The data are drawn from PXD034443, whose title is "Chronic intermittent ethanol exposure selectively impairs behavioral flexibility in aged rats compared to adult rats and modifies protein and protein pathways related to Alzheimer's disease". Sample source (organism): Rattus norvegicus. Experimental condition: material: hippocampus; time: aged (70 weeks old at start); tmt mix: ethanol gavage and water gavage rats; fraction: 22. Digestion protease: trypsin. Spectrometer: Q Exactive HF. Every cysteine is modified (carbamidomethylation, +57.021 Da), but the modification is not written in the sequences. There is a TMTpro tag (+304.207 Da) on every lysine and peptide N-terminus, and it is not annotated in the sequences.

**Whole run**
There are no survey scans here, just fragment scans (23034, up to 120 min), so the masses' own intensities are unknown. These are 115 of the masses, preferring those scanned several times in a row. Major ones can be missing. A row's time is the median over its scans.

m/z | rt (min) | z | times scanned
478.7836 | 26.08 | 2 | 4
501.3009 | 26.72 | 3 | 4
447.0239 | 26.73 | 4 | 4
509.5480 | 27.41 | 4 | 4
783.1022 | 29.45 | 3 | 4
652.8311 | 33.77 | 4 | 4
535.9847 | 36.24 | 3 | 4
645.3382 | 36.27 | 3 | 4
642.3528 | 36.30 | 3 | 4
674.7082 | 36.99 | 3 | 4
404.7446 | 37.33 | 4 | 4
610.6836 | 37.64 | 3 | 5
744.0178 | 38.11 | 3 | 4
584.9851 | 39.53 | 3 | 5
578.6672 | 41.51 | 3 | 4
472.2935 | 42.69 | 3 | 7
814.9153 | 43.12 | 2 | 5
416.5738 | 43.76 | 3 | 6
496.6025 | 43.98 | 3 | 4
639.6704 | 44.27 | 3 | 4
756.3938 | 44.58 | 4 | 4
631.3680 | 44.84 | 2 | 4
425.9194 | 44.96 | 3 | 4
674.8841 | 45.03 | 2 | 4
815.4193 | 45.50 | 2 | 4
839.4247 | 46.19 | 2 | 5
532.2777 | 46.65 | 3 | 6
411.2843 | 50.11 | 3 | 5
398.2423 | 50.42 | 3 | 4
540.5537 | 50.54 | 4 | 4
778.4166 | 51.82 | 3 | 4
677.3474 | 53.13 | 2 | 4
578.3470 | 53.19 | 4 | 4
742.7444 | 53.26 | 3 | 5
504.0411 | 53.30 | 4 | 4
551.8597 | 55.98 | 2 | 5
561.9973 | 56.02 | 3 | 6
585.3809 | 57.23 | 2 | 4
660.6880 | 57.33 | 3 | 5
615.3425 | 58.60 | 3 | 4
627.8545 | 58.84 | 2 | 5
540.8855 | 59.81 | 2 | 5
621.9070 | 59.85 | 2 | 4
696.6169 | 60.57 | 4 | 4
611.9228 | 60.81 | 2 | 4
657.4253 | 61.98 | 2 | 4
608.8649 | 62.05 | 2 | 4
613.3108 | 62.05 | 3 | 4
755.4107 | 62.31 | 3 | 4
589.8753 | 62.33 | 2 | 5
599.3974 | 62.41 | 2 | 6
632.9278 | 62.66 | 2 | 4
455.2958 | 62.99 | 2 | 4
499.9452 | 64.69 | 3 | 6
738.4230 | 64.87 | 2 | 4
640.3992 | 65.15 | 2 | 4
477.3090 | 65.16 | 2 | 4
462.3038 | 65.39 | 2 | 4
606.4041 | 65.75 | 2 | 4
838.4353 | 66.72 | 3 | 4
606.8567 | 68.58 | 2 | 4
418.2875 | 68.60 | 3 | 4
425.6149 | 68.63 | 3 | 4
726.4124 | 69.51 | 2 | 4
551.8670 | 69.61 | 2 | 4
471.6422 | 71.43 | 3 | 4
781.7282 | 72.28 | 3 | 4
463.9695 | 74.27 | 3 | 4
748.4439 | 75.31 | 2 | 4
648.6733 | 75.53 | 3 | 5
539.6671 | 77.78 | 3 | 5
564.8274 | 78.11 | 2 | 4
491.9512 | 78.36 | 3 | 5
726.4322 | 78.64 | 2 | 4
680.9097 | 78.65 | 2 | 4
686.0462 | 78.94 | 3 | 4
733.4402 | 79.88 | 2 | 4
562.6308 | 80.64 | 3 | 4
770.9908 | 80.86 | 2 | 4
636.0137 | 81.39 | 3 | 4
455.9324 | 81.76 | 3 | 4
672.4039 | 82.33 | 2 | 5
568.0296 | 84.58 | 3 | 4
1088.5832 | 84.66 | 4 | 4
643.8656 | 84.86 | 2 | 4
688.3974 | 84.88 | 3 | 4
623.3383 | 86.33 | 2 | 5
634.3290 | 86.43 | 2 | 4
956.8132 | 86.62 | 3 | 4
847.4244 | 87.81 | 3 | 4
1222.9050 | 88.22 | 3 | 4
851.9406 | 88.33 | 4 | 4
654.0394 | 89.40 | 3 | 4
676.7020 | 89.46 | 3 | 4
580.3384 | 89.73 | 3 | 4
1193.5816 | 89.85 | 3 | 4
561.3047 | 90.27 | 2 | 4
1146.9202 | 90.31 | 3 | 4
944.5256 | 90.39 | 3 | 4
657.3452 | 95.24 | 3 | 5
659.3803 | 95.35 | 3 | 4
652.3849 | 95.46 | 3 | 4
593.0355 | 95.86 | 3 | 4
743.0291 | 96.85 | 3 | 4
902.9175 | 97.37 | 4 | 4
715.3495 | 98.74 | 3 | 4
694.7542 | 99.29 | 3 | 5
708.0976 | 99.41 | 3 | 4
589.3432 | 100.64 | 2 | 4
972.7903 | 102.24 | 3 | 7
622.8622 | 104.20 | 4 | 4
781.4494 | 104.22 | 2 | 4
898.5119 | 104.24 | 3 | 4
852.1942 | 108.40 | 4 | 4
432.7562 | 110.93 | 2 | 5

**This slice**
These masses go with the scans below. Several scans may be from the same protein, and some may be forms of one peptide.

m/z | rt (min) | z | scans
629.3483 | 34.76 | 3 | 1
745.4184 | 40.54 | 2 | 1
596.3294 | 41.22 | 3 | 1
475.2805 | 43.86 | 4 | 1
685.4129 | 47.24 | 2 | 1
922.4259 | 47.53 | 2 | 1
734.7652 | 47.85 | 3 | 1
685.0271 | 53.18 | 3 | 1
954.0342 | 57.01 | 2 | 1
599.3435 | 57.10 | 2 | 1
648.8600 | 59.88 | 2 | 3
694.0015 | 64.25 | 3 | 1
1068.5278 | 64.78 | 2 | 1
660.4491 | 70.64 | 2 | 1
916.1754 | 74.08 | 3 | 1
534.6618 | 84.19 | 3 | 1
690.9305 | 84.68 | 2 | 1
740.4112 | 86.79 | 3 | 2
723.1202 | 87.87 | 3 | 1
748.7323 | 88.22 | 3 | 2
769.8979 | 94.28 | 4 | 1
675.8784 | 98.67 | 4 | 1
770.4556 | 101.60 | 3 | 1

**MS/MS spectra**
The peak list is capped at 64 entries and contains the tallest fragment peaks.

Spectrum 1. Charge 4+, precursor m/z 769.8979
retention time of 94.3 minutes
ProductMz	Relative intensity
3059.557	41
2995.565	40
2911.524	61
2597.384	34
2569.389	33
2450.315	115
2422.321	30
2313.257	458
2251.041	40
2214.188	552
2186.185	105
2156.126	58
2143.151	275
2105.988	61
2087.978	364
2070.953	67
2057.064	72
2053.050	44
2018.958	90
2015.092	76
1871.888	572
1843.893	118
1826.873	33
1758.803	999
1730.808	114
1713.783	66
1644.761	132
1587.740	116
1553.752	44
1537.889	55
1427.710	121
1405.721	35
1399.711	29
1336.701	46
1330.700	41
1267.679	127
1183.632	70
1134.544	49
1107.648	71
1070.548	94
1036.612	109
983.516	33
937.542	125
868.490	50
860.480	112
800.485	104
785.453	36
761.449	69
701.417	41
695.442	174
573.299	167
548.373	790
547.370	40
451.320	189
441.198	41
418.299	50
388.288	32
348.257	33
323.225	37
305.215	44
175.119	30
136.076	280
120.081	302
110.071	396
Peptide matches:
1) EGPLVHVACCCGNIFSYLFPK: confident
Identified fragments: y1 at 451.320, y2 at 548.373, y3 at 695.442, b4 at 701.417, b5 at 800.485, b6 at 937.542, b7 at 1036.612, b8 at 1107.648, b9 at 1267.679, b10 at 1427.710, b11 at 1587.740, b12 at 1644.761, b13 at 1758.803, b14 at 1871.888, b15 at 2018.958, b16 at 2105.988, b16-H2O at 2087.978, b17-H2O at 2251.041, a10 at 1399.711, a13 at 1730.808, a14 at 1843.893, Imm-H at 110.071, Imm-F at 120.081, Imm-Y at 136.076, cleaved tag at 305.215

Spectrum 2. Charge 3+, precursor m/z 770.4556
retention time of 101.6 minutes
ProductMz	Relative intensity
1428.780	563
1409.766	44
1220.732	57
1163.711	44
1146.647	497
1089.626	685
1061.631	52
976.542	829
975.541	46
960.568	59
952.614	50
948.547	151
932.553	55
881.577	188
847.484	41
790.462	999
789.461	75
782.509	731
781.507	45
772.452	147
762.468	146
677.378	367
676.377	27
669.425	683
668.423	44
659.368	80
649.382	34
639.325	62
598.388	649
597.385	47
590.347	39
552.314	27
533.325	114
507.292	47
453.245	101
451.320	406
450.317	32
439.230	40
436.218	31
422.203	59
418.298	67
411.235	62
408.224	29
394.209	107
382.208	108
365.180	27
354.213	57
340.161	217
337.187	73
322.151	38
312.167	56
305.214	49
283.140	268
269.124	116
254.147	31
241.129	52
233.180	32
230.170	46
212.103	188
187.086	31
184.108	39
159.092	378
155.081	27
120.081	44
Peptide matches:
1) LDGSIWLGPNAVLAFK: confident
Identified fragments: y1 at 451.320, y2 at 598.388, y3 at 669.425, y4 at 782.509, y5 at 881.577, y6 at 952.614, y8 at 1163.711, y9 at 1220.732, b1 at 418.298, b2 at 533.325, b3 at 590.347, b4 at 677.378, b5 at 790.462, b6 at 976.542, b7 at 1089.626, b8 at 1146.647, b11 at 1428.780, b4-H2O at 659.368, b5-H2O at 772.452, a4 at 649.382, a5 at 762.468, a6 at 948.547, a7 at 1061.631, int GP at 155.081, int PN-CO at 184.108, int PN at 212.103, int GPN at 269.124, int PNA at 283.140, int GPNA at 340.161, int LGPN at 382.208, Imm-F at 120.081, Imm-W at 159.092, cleaved tag at 305.214

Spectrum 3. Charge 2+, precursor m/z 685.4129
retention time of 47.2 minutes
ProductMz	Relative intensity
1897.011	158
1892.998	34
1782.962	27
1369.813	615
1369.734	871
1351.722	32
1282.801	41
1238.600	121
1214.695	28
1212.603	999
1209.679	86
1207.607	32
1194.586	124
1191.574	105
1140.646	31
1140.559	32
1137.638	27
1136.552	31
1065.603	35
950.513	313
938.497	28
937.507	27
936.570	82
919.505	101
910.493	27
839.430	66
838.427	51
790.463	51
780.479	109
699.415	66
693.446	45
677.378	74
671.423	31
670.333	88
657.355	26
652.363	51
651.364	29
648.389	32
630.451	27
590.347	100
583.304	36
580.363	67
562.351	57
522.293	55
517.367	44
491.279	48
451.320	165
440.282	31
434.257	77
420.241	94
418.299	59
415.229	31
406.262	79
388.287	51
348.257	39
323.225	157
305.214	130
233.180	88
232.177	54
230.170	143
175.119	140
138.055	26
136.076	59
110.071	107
Peptide matches:
1) EGVSLEK: confident
Identified fragments: y1 at 451.320, y2 at 580.363, y3 at 693.446, y4 at 780.479, y6 at 936.570, b1 at 434.257, b2 at 491.279, b3 at 590.347, b4 at 677.378, b5 at 790.463, b6 at 919.505, a1 at 406.262, a3 at 562.351, p at 1369.813, cleaved tag at 305.214

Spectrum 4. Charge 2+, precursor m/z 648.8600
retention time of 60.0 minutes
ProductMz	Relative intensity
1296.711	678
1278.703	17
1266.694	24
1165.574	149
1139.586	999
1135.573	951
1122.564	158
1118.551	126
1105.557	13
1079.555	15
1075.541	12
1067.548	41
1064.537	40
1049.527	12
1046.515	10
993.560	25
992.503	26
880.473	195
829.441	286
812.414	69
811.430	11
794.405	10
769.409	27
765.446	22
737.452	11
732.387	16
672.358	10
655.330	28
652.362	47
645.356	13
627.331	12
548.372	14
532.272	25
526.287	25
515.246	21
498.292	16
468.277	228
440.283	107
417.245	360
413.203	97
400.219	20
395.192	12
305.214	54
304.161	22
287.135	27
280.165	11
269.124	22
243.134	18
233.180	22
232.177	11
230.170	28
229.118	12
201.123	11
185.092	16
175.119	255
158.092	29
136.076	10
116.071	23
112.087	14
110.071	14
Peptide matches:
1) YPSLDLER: confident
Identified fragments: y1 at 175.119, y2 at 304.161, y3 at 417.245, y4 at 532.272, y5 at 645.356, y6 at 732.387, y7 at 829.441, b1 at 468.277, b3 at 652.362, b4 at 765.446, b5 at 880.473, b6 at 993.560, y1-NH3 at 158.092, y2-NH3 at 287.135, y3-NH3 at 400.219, y4-NH3 at 515.246, y7-H2O at 811.430, y7-NH3 at 812.414, a1 at 440.283, a4 at 737.452, p at 1296.711, int PSLD at 413.203, int PSLDL at 526.287, int PSLDLE at 655.330, Imm-R-NH3 at 112.087, Imm-Y at 136.076, cleaved tag at 305.214

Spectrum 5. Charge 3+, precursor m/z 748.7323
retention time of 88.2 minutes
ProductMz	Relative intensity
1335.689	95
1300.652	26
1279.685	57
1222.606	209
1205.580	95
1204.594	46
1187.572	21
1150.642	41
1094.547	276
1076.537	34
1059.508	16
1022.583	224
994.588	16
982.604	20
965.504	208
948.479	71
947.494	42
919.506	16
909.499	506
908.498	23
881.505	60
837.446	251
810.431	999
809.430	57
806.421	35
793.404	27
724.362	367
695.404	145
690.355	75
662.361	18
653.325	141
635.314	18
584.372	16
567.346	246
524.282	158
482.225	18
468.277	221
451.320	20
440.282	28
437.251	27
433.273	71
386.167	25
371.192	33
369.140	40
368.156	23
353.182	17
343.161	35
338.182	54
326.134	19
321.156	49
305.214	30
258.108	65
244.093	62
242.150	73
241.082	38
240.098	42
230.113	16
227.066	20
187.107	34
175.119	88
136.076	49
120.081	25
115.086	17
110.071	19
Peptide matches:
1) YVQDVLQEQLAESVYR: confident
Identified fragments: y1 at 175.119, y2 at 338.182, y3 at 437.251, y4 at 524.282, y5 at 653.325, y6 at 724.362, y7 at 837.446, y8 at 965.504, y9 at 1094.547, y10 at 1222.606, y11 at 1335.689, b1 at 468.277, b2 at 567.346, b3 at 695.404, b4 at 810.431, b5 at 909.499, b6 at 1022.583, b7 at 1150.642, b8 at 1279.685, y2-NH3 at 321.156, y5-H2O at 635.314, y8-H2O at 947.494, y8-NH3 at 948.479, y9-H2O at 1076.537, y10-H2O at 1204.594, y10-NH3 at 1205.580, b4-NH3 at 793.404, a1 at 440.282, a5 at 881.505, a6 at 994.588, int SV at 187.107, int QE-CO at 230.113, int QE-H2O at 240.098, int LQ at 242.150, int QD at 244.093, int QE at 258.108, int VQD at 343.161, int LQE-H2O at 353.182, int QEQ-H2O at 368.156, int LQE at 371.192, int QEQ at 386.167, Imm-Y at 136.076, cleaved tag at 305.214

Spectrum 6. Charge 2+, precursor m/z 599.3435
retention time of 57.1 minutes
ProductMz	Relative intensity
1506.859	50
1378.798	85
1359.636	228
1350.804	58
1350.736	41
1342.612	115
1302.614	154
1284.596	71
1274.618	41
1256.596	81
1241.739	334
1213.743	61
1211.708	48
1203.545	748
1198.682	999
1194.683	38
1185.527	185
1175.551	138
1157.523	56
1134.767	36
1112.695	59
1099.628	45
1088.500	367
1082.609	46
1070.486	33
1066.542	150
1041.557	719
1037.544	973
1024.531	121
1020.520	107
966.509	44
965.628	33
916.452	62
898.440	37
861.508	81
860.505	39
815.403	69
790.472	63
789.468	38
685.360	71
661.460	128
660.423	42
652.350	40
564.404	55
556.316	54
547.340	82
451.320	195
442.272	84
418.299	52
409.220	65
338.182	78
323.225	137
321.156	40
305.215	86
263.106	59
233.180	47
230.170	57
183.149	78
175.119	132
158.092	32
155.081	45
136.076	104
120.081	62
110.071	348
Peptide matches:
1) LELEAYR: probable
Identified fragments: y1 at 175.119, y2 at 338.182, y3 at 409.220, b1 at 418.299, b2 at 547.340, b3 at 660.423, b4 at 789.468, b5 at 860.505, y1-NH3 at 158.092, y2-NH3 at 321.156, Imm-Y at 136.076, cleaved tag at 305.215

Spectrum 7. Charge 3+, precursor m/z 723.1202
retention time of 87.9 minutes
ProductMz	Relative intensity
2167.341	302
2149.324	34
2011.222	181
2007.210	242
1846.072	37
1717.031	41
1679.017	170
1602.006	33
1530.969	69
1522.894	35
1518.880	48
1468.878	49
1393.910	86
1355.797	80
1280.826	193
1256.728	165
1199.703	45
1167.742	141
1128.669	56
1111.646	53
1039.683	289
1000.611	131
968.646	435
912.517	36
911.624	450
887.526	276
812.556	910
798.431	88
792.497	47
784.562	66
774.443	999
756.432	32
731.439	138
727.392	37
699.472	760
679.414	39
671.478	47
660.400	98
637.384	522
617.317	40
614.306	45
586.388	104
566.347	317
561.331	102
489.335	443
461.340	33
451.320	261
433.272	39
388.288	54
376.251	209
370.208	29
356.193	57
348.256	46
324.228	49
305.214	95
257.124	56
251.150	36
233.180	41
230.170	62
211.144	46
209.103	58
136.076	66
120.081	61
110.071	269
Peptide matches:
1) ALPLIVGAQLIHADK: confident
Identified fragments: y1 at 451.320, y2 at 566.347, y3 at 637.384, y4 at 774.443, y5 at 887.526, y6 at 1000.611, y7 at 1128.669, y8 at 1199.703, y9 at 1256.728, y10 at 1355.797, y11 at 1468.878, y13 at 1679.017, b1 at 376.251, b2 at 489.335, b3 at 586.388, b4 at 699.472, b5 at 812.556, b6 at 911.624, b7 at 968.646, b8 at 1039.683, b9 at 1167.742, b10 at 1280.826, b11 at 1393.910, b12 at 1530.969, b13 at 1602.006, b14 at 1717.031, y4-H2O at 756.432, y7-NH3 at 1111.646, b13-H2O(2+) at 792.497, a1 at 348.256, a2 at 461.340, a4 at 671.478, a5 at 784.562, p at 2167.341, int HA at 209.103, int LP at 211.144, int IH at 251.150, int GAQ at 257.124, int LPL at 324.228, int VGAQ at 356.193, int GAQL at 370.208, Imm-H at 110.071, cleaved tag at 305.214

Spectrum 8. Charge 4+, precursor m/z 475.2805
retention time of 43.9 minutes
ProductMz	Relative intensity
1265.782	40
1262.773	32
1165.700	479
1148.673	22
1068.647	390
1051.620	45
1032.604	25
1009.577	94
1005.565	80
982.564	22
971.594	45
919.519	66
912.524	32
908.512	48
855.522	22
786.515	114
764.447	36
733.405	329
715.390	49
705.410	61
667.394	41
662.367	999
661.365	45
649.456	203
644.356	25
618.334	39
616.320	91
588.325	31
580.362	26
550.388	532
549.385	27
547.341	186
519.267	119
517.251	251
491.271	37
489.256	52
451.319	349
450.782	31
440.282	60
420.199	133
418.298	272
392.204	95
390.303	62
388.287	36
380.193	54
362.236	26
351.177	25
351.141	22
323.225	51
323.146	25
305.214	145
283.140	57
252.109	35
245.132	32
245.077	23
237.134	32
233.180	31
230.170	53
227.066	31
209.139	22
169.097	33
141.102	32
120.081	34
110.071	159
Peptide matches:
1) LEDAPPANHVVK: confident
Identified fragments: y1 at 451.319, y2 at 550.388, y3 at 649.456, y4 at 786.515, y5(2+) at 450.782, y6 at 971.594, y7 at 1068.647, y8 at 1165.700, b1 at 418.298, b2 at 547.341, b3 at 662.367, b4 at 733.405, y7-NH3 at 1051.620, y8-NH3 at 1148.673, b3-H2O at 644.356, b4-H2O at 715.390, b9-H2O(2+) at 616.320, a1 at 390.303, a4 at 705.410, int AP-CO at 141.102, int AP at 169.097, int HV-CO at 209.139, int ED-H2O at 227.066, int HV at 237.134, int ED at 245.077, int NH at 252.109, int PAN at 283.140, int ANH at 323.146, int NHV at 351.177, int PPAN at 380.193, int PANH at 420.199, int PPANH at 517.251, int PANHV at 519.267, int PANHVV at 618.334, Imm-H at 110.071, cleaved tag at 305.214

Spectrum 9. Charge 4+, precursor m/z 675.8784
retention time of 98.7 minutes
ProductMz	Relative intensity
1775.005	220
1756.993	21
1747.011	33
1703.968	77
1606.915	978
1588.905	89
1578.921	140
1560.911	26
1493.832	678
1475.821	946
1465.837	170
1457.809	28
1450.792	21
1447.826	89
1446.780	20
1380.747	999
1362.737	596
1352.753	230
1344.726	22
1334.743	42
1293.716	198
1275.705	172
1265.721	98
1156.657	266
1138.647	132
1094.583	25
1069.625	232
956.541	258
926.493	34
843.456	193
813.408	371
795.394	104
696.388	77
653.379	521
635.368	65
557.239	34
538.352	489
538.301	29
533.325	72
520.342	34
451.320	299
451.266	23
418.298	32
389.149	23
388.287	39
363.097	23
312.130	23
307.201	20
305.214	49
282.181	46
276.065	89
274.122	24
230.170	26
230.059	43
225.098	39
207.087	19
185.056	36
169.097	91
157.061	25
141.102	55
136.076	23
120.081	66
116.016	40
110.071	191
Peptide matches:
1) LDYFLLSHSLLPALCDSK: confident
Identified fragments: y1 at 451.320, y2 at 538.352, y3 at 653.379, y4 at 813.408, y5 at 926.493, y7 at 1094.583, b1 at 418.298, b2 at 533.325, b3 at 696.388, b4 at 843.456, b5 at 956.541, b6 at 1069.625, b7 at 1156.657, b8 at 1293.716, b9 at 1380.747, b10 at 1493.832, b11 at 1606.915, b12 at 1703.968, b13 at 1775.005, y2-H2O at 520.342, y3-H2O at 635.368, y4-H2O at 795.394, b7-H2O at 1138.647, b8-H2O at 1275.705, b9-H2O at 1362.737, b10-H2O at 1475.821, b11-H2O at 1588.905, b13-H2O at 1756.993, a8 at 1265.721, a9 at 1352.753, a10 at 1465.837, a11 at 1578.921, a13 at 1747.011, int PA-CO at 141.102, int PA at 169.097, int SH-H2O at 207.087, int SH at 225.098, int LC at 274.122, int CD at 276.065, int LPA at 282.181, int SHS at 312.130, int CDS at 363.097, int LCD at 389.149, int LLSH at 451.266, int PALCD at 557.239, Imm-H at 110.071, Imm-F at 120.081, Imm-Y at 136.076, cleaved tag at 305.214

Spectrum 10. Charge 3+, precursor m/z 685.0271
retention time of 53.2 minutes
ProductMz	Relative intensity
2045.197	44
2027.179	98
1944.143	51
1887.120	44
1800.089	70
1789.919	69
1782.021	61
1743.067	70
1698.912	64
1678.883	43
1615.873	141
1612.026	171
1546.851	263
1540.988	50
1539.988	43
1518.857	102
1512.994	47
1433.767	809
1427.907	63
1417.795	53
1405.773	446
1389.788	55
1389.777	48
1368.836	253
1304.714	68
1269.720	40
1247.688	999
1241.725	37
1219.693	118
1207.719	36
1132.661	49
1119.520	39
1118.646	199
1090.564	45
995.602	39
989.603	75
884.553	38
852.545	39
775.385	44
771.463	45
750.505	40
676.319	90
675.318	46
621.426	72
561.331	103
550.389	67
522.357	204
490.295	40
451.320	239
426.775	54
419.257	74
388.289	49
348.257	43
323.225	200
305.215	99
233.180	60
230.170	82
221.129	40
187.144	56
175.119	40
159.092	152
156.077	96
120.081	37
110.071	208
Peptide matches:
1) KDHEEWICTIN: probable
Identified fragments: b2 at 852.545, b2(2+) at 426.775, b3 at 989.603, b4 at 1118.646, b5 at 1247.688, b6 at 1433.767, b7 at 1546.851, b9-H2O at 1789.919, a5 at 1219.693, a6 at 1405.773, a7 at 1518.857, Imm-H at 110.071, Imm-W at 159.092, cleaved tag at 305.215

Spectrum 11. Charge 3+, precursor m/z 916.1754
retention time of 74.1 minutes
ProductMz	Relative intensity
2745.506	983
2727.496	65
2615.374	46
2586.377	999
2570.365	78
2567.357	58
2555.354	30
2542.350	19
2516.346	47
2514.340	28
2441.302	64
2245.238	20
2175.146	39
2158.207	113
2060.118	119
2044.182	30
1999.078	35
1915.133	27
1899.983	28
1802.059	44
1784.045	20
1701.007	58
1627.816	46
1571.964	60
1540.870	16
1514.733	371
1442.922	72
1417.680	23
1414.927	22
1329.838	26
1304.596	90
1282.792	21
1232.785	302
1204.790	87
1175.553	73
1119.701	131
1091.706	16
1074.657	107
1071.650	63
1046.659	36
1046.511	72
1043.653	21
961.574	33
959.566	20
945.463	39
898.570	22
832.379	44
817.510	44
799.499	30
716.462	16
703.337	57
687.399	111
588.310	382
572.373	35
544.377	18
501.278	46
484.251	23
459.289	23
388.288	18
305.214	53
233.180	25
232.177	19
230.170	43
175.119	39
Peptide matches:
1) PGIDKLPIEETLEDSPQTR: confident
Identified fragments: y1 at 175.119, y4 at 501.278, y5 at 588.310, y6 at 703.337, y7 at 832.379, y8 at 945.463, y9 at 1046.511, y10 at 1175.553, y11 at 1304.596, y12 at 1417.680, y13 at 1514.733, y14 at 1627.816, y15 at 2060.118, y16 at 2175.146, b2 at 459.289, b3 at 572.373, b4 at 687.399, b5 at 1119.701, b6 at 1232.785, b7 at 1329.838, b8 at 1442.922, b9 at 1571.964, b10 at 1701.007, b11 at 1802.059, b12 at 1915.133, b13 at 2044.182, y4-NH3 at 484.251, b11-H2O at 1784.045, b18-NH3 at 2555.354, a3 at 544.377, a5 at 1091.706, a6 at 1204.790, a8 at 1414.927, cleaved tag at 305.214

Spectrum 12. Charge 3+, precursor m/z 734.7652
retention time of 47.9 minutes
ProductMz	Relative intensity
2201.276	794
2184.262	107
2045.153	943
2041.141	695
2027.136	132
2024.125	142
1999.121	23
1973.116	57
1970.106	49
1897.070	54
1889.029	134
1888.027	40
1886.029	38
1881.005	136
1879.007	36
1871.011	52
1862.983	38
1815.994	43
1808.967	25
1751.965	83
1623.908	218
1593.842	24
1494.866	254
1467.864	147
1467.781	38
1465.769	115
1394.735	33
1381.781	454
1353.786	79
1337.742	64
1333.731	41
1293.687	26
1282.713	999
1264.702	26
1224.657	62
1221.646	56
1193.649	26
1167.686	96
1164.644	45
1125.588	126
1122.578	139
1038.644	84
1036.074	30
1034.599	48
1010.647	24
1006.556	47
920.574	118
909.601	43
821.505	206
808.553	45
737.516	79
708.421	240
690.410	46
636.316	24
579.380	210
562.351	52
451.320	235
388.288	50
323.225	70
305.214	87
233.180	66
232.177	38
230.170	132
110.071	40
Peptide matches:
1) KATEEDVLEQK: confident
Identified fragments: y1 at 451.320, y2 at 579.380, y3 at 708.421, y4 at 821.505, y5 at 920.574, y7 at 1164.644, y8 at 1293.687, y9 at 1394.735, y10 at 1465.769, b1 at 737.516, b2 at 808.553, b3 at 909.601, b4 at 1038.644, b5 at 1167.686, b6 at 1282.713, b7 at 1381.781, b8 at 1494.866, b9 at 1623.908, b10 at 1751.965, y2-NH3 at 562.351, y3-H2O at 690.410, b6-H2O at 1264.702, a4 at 1010.647, a7 at 1353.786, cleaved tag at 305.214

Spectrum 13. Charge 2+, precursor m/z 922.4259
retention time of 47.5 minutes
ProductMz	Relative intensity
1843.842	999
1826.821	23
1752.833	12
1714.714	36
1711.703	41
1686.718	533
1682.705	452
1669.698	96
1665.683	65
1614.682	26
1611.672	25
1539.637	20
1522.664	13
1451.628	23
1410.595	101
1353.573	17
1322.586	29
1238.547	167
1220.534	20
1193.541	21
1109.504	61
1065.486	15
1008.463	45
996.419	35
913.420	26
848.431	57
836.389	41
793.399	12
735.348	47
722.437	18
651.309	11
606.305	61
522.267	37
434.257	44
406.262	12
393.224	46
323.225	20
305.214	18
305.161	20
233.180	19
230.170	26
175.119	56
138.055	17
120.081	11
Peptide matches:
1) EGDELCGQEEAFR: confident
Identified fragments: y1 at 175.119, y3 at 393.224, y4 at 522.267, y5 at 651.309, y7 at 836.389, y8 at 996.419, y9 at 1109.504, y10 at 1238.547, y11 at 1353.573, y12 at 1410.595, b1 at 434.257, b3 at 606.305, b4 at 735.348, b5 at 848.431, b6 at 1008.463, b7 at 1065.486, b8 at 1193.541, b9 at 1322.586, b10 at 1451.628, b11 at 1522.664, y2-NH3 at 305.161, y10-H2O at 1220.534, a1 at 406.262, p-H2O(2+) at 913.420, p at 1843.842, Imm-F at 120.081, cleaved tag at 305.214

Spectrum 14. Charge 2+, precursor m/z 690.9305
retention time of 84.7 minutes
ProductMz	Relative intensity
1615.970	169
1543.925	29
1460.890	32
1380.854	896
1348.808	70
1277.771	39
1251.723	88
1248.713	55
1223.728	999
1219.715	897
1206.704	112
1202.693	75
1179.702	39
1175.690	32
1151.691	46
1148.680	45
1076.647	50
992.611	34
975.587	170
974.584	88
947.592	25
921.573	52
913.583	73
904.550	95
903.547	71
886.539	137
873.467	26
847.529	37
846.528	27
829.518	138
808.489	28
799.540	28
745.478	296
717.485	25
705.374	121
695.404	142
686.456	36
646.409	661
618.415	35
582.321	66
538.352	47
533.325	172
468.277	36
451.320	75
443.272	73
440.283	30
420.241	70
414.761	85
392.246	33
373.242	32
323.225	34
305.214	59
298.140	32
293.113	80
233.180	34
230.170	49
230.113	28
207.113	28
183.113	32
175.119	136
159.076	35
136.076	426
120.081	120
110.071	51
Peptide matches:
1) YNILIATLR: confident
Identified fragments: y1 at 175.119, y6 at 686.456, y7 at 799.540, y8 at 913.583, b1 at 468.277, b2 at 582.321, b3 at 695.404, b4 at 808.489, b5 at 921.573, b6 at 992.611, b5-NH3 at 904.550, b6-NH3 at 975.587, a1 at 440.283, p at 1380.854, Imm-Y at 136.076, cleaved tag at 305.214

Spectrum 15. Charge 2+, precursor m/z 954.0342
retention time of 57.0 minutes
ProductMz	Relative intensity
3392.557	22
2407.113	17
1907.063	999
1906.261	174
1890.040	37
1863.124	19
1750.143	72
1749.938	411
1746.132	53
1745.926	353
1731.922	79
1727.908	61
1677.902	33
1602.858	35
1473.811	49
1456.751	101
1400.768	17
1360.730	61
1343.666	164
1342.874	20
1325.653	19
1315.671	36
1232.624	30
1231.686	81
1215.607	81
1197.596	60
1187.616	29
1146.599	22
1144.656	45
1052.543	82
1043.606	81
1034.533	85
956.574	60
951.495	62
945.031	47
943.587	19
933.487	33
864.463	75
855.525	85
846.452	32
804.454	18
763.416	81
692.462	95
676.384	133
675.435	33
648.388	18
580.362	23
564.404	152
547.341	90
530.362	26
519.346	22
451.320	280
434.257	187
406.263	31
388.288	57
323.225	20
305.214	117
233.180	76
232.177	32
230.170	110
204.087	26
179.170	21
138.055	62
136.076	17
Peptide matches:
1) EIESTSTYQLK: confident
Identified fragments: y1 at 451.320, y2 at 564.404, y3 at 692.462, y4 at 855.525, y5 at 956.574, y6 at 1043.606, y7 at 1144.656, y8 at 1231.686, y9 at 1360.730, y10 at 1473.811, b1 at 434.257, b2 at 547.341, b3 at 676.384, b4 at 763.416, b5 at 864.463, b6 at 951.495, b7 at 1052.543, b8 at 1215.607, b9 at 1343.666, b10 at 1456.751, y3-NH3 at 675.435, b5-H2O at 846.452, b6-H2O at 933.487, b7-H2O at 1034.533, b8-H2O at 1197.596, b9-H2O at 1325.653, a1 at 406.263, a2 at 519.346, a3 at 648.388, a8 at 1187.616, a9 at 1315.671, p-H2O(2+) at 945.031, p at 1907.063, Imm-Y at 136.076, cleaved tag at 305.214

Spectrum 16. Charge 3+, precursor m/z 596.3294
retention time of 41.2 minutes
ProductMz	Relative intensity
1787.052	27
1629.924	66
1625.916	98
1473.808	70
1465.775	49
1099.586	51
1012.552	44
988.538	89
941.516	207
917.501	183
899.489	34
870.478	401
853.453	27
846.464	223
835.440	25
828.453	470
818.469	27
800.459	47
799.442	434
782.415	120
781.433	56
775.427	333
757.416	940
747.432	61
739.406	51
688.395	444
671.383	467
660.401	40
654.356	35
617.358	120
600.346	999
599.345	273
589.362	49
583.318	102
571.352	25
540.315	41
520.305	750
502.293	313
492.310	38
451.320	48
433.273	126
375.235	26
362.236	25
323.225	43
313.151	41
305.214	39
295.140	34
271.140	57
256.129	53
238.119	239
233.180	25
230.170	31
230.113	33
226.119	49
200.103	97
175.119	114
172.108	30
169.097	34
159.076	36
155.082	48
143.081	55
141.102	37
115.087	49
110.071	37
Peptide matches:
1) GASPASAAAQAPGASLR: confident
Identified fragments: y1 at 175.119, y3 at 375.235, y6 at 600.346, y7 at 671.383, y8 at 799.442, y9 at 870.478, y10 at 941.516, y11 at 1012.552, y12 at 1099.586, b1 at 362.236, b2 at 433.273, b3 at 520.305, b4 at 617.358, b5 at 688.395, b6 at 775.427, b7 at 846.464, b8 at 917.501, b9 at 988.538, y6-NH3 at 583.318, y7-NH3 at 654.356, y8-H2O at 781.433, y8-NH3 at 782.415, y9-NH3 at 853.453, b3-H2O at 502.293, b4-H2O at 599.345, b6-H2O at 757.416, b7-H2O at 828.453, b8-H2O at 899.489, a3 at 492.310, a4 at 589.362, a5 at 660.401, a6 at 747.432, a7 at 818.469, int AA-CO at 115.087, int PA-CO at 141.102, int AA at 143.081, int PG at 155.082, int AS at 159.076, int PA at 169.097, int AQ-CO at 172.108, int AQ at 200.103, int APG at 226.119, int ASA at 230.113, int ASP-H2O at 238.119, int ASP at 256.129, int AAQ at 271.140, int PGAS at 313.151, cleaved tag at 305.214

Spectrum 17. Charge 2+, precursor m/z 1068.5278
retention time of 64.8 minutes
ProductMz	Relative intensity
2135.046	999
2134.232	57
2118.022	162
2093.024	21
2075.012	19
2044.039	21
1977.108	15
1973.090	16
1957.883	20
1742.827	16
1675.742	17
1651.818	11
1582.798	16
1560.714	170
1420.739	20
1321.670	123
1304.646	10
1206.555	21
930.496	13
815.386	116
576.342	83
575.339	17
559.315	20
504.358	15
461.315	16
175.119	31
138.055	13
Peptide matches:
1) RDPQELYDVYCFAR: probable
Identified fragments: y1 at 175.119, y6 at 815.386, y9 at 1206.555, y12 at 1560.714, y13 at 1675.742, b1 at 461.315, b2 at 576.342, b5 at 930.496, b8 at 1321.670, b9 at 1420.739, b2-NH3 at 559.315, b8-NH3 at 1304.646

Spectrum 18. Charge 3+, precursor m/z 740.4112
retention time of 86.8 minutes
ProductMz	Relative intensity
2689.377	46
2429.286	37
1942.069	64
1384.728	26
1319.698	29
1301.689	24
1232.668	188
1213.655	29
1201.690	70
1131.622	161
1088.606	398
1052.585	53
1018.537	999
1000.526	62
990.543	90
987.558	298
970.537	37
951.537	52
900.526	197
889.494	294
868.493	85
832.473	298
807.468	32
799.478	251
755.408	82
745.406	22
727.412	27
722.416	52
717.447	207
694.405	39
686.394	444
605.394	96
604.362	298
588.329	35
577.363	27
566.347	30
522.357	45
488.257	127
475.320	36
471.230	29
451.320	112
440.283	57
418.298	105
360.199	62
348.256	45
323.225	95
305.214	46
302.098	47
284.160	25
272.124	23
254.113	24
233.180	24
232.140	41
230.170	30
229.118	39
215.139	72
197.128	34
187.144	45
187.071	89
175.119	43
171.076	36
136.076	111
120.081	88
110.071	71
Peptide matches:
1) LGELDGEITSTLVVQQGR: confident
Identified fragments: y1 at 175.119, y2 at 232.140, y3 at 360.199, y4 at 488.257, y6 at 686.394, y7 at 799.478, y8 at 900.526, y9 at 987.558, y10 at 1088.606, y11 at 1201.690, b1 at 418.298, b2 at 475.320, b3 at 604.362, b4 at 717.447, b5 at 832.473, b6 at 889.494, b7 at 1018.537, b8 at 1131.622, b9 at 1232.668, b10 at 1319.698, y4-NH3 at 471.230, y9-NH3 at 970.537, b7-H2O at 1000.526, b10-H2O at 1301.689, a7 at 990.543, int GE at 187.071, int IT-CO at 187.144, int IT-H2O at 197.128, int IT at 215.139, int LD at 229.118, int DGE at 302.098, cleaved tag at 305.214

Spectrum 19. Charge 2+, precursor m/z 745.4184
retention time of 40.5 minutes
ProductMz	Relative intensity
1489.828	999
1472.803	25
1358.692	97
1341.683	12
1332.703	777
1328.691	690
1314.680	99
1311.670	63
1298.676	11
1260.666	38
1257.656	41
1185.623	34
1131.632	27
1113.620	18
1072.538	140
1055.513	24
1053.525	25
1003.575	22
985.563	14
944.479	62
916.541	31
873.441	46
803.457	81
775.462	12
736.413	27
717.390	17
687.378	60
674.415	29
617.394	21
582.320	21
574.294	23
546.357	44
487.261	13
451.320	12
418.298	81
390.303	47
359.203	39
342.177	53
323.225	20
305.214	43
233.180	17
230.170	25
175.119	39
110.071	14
Peptide matches:
1) IQAGEISQPSR: confident
Identified fragments: y1 at 175.119, y3 at 359.203, y4 at 487.261, y5 at 574.294, y6 at 687.378, y8 at 873.441, y9 at 944.479, y10 at 1072.538, b1 at 418.298, b2 at 546.357, b3 at 617.394, b4 at 674.415, b5 at 803.457, b6 at 916.541, b7 at 1003.575, b8 at 1131.632, y3-NH3 at 342.177, y10-NH3 at 1055.513, b7-H2O at 985.563, b8-H2O at 1113.620, a1 at 390.303, a5 at 775.462, p-H2O(2+) at 736.413, p at 1489.828, cleaved tag at 305.214

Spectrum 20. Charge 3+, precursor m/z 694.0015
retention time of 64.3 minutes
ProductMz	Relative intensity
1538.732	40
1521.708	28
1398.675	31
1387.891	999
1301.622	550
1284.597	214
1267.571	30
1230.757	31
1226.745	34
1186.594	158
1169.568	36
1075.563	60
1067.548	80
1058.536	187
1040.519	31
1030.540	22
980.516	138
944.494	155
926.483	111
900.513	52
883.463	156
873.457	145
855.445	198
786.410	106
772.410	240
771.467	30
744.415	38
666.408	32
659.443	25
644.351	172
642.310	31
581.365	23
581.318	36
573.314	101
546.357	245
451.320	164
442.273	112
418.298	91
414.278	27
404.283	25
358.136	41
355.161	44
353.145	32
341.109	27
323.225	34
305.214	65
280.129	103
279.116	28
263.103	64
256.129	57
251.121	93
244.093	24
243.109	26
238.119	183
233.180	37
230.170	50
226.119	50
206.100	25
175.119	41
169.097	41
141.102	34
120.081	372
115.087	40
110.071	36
Peptide matches:
1) HMAQTANQDPASIMFN: confident
Identified fragments: y2 at 280.129, b1 at 442.273, b2 at 573.314, b3 at 644.351, b4 at 772.410, b5 at 873.457, b6 at 944.494, b7 at 1058.536, b8 at 1186.594, b9 at 1301.622, b10 at 1398.675, y2-NH3 at 263.103, b5-H2O at 855.445, b6-H2O at 926.483, b7-H2O at 1040.519, b8-NH3 at 1169.568, b9-NH3 at 1284.597, b9-H2O(2+) at 642.310, b12-H2O at 1538.732, a1 at 414.278, a4 at 744.415, a7 at 1030.540, int PA-CO at 141.102, int PA at 169.097, int PAS-H2O at 238.119, int NQ at 243.109, int QD at 244.093, int MF-CO at 251.121, int PAS at 256.129, int MF at 279.116, int NQD at 358.136, Imm-H at 110.071, Imm-F at 120.081, cleaved tag at 305.214
Looks chimeric with: LQPQEISPPPTANLDR, 3+, precursor 694.05. Ions: y1 at 175.119, b2 at 546.357, b4 at 771.467, y7 at 786.410, y8 at 883.463, b5 at 900.513, y9 at 980.516, y10 at 1067.548

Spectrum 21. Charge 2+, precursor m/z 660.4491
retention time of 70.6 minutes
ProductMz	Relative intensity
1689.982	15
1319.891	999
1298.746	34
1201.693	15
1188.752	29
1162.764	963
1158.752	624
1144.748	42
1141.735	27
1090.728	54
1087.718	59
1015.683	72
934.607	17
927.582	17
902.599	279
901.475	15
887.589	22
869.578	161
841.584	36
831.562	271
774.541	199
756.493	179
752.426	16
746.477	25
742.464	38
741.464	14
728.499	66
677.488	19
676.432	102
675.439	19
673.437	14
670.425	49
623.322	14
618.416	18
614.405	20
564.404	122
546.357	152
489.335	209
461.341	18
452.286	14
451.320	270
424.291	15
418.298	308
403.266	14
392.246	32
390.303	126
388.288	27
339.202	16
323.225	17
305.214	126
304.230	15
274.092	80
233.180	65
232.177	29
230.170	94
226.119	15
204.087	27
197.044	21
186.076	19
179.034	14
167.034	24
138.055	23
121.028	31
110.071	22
Peptide matches:
1) LAGPLLK: confident
Identified fragments: y1 at 451.320, y2 at 564.404, y3 at 677.488, y4 at 774.541, y5 at 831.562, y6 at 902.599, b1 at 418.298, b2 at 489.335, b3 at 546.357, b5 at 756.493, b6 at 869.578, a1 at 390.303, a2 at 461.341, a5 at 728.499, a6 at 841.584, p at 1319.891, int AGP at 226.119, int AGPL at 339.202, cleaved tag at 305.214

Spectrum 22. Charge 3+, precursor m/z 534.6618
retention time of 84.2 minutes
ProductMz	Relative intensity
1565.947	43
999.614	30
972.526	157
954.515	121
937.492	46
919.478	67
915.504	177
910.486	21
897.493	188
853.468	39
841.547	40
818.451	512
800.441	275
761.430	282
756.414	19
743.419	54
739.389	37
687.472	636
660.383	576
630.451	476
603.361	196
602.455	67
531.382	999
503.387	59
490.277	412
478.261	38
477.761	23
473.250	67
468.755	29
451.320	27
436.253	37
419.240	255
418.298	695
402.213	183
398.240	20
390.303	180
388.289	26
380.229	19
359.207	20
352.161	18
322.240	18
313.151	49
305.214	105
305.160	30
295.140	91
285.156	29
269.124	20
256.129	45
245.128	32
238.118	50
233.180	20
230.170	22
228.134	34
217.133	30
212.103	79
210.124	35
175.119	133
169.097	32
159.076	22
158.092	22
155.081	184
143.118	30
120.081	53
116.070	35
Peptide matches:
1) ILVGPGTGIAPFR: confident
Identified fragments: y1 at 175.119, y3 at 419.240, y3(2+) at 210.124, y4 at 490.277, y5 at 603.361, y6 at 660.383, y7 at 761.430, y8 at 818.451, y9 at 915.504, y10 at 972.526, b1 at 418.298, b2 at 531.382, b3 at 630.451, b4 at 687.472, b6 at 841.547, b8 at 999.614, y1-NH3 at 158.092, y2-NH3 at 305.160, y3-NH3 at 402.213, y4-NH3 at 473.250, y7-H2O at 743.419, y8-H2O at 800.441, y9-H2O at 897.493, y10-H2O at 954.515, y10-H2O(2+) at 477.761, a1 at 390.303, a2 at 503.387, a3 at 602.455, int GP at 155.081, int GT at 159.076, int AP at 169.097, int GPG at 212.103, int PF-CO at 217.133, int PGT-H2O at 238.118, int PF at 245.128, int PGT at 256.129, int GPGT at 313.151, Imm-F at 120.081, cleaved tag at 305.214

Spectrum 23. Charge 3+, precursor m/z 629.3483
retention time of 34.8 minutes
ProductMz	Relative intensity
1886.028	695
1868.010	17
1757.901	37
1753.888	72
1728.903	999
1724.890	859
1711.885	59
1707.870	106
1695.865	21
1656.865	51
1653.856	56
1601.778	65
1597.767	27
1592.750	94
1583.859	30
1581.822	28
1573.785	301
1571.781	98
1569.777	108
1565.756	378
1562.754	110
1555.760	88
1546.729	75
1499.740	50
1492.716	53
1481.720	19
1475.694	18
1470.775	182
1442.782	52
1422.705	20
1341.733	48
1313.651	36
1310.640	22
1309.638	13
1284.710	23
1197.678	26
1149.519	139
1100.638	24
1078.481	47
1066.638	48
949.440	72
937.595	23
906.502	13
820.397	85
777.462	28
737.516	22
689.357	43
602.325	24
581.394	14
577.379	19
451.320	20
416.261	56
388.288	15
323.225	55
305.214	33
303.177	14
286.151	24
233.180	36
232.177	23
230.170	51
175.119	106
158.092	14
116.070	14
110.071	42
Peptide matches:
1) KAEEMSGEIQR: confident
Identified fragments: y1 at 175.119, y2 at 303.177, y3 at 416.261, y5 at 602.325, y6 at 689.357, y7 at 820.397, y8 at 949.440, y9 at 1078.481, y10 at 1149.519, b1 at 737.516, b3 at 937.595, b4 at 1066.638, b5 at 1197.678, b6 at 1284.710, b7 at 1341.733, b8 at 1470.775, b9 at 1583.859, y1-NH3 at 158.092, y2-NH3 at 286.151, a8 at 1442.782, p at 1886.028, cleaved tag at 305.214

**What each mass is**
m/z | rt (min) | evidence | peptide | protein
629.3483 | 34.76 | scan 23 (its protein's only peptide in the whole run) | KAEEMSGEIQR | GB1/RHD3-type G domain-containing protein (A0A8I5YC51) (rests on one peptide)
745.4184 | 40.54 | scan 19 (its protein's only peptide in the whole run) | IQAGEISQPSR | Pym1 (rests on one peptide)
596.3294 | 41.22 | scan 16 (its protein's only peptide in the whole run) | GASPASAAAQAPGASLR | Tdrp (rests on one peptide)
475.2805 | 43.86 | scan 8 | LEDAPPANHVVK | Nos1
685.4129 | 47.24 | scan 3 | EGVSLEK | Cck
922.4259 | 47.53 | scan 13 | EGDELCGQEEAFR | Nos1
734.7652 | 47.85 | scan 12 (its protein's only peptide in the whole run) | KATEEDVLEQK | Antithrombin-III (A6ID68) (rests on one peptide)
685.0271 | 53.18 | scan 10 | KDHEEWICTIN | Appl1
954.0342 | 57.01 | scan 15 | EIESTSTYQLK | Nos1
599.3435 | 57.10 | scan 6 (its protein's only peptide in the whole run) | LELEAYR | Terf2ip (rests on one peptide)
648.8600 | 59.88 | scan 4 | YPSLDLER | Hp1bp3
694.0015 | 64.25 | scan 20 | HMAQTANQDPASIMFN | Clcn3
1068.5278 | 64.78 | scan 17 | RDPQELYDVYCFAR | Ncan
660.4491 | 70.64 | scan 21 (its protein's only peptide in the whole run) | LAGPLLK | Aldh18a1 (rests on one peptide)
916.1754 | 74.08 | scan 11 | PGIDKLPIEETLEDSPQTR | Appl1
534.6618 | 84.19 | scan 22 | ILVGPGTGIAPFR | Nos1 (or a close relative)
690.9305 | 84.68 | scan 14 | YNILIATLR | Mcoln1
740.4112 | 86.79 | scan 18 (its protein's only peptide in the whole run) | LGELDGEITSTLVVQQGR | Adam22 (rests on one peptide)
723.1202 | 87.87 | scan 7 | ALPLIVGAQLIHADK | Hp1bp3
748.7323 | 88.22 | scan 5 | YVQDVLQEQLAESVYR | Nos1
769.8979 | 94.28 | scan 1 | EGPLVHVACCCGNIFSYLFPK | Clcn3
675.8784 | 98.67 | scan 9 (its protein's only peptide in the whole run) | LDYFLLSHSLLPALCDSK | Apex1 (rests on one peptide)
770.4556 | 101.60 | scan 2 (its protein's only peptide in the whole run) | LDGSIWLGPNAVLAFK | L2hgdh (rests on one peptide)

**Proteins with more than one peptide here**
- Scans 1 and 20: 2 peptides of H(+)/Cl(-) exchange transporter 3 (Clcn3, P51792). These scans cover residues 282-302 and 803-818 of its 818 residues.
- Scans 4 and 7: 2 peptides of Heterochromatin protein 1-binding protein 3 (Hp1bp3, Q6P747). These scans cover residues 15-29 and 191-198 of its 553 residues.
- Scans 5, 8, 13, 15 and 22: 5 peptides of Nitric oxide synthase 1 (Nos1, P29476). These scans cover residues 387-397, 916-928, 1051-1062, 1245-1257 and 1322-1337 of its 1429 residues. 1 of the peptides could also come from a close relative.
- Scans 10 and 11: 2 peptides of Adaptor protein, phosphotyrosine interacting with PH domain and leucine zipper 1 (Appl1, A0ABK0M7T7). These scans cover residues 2-20 and 361-371 of its 720 residues.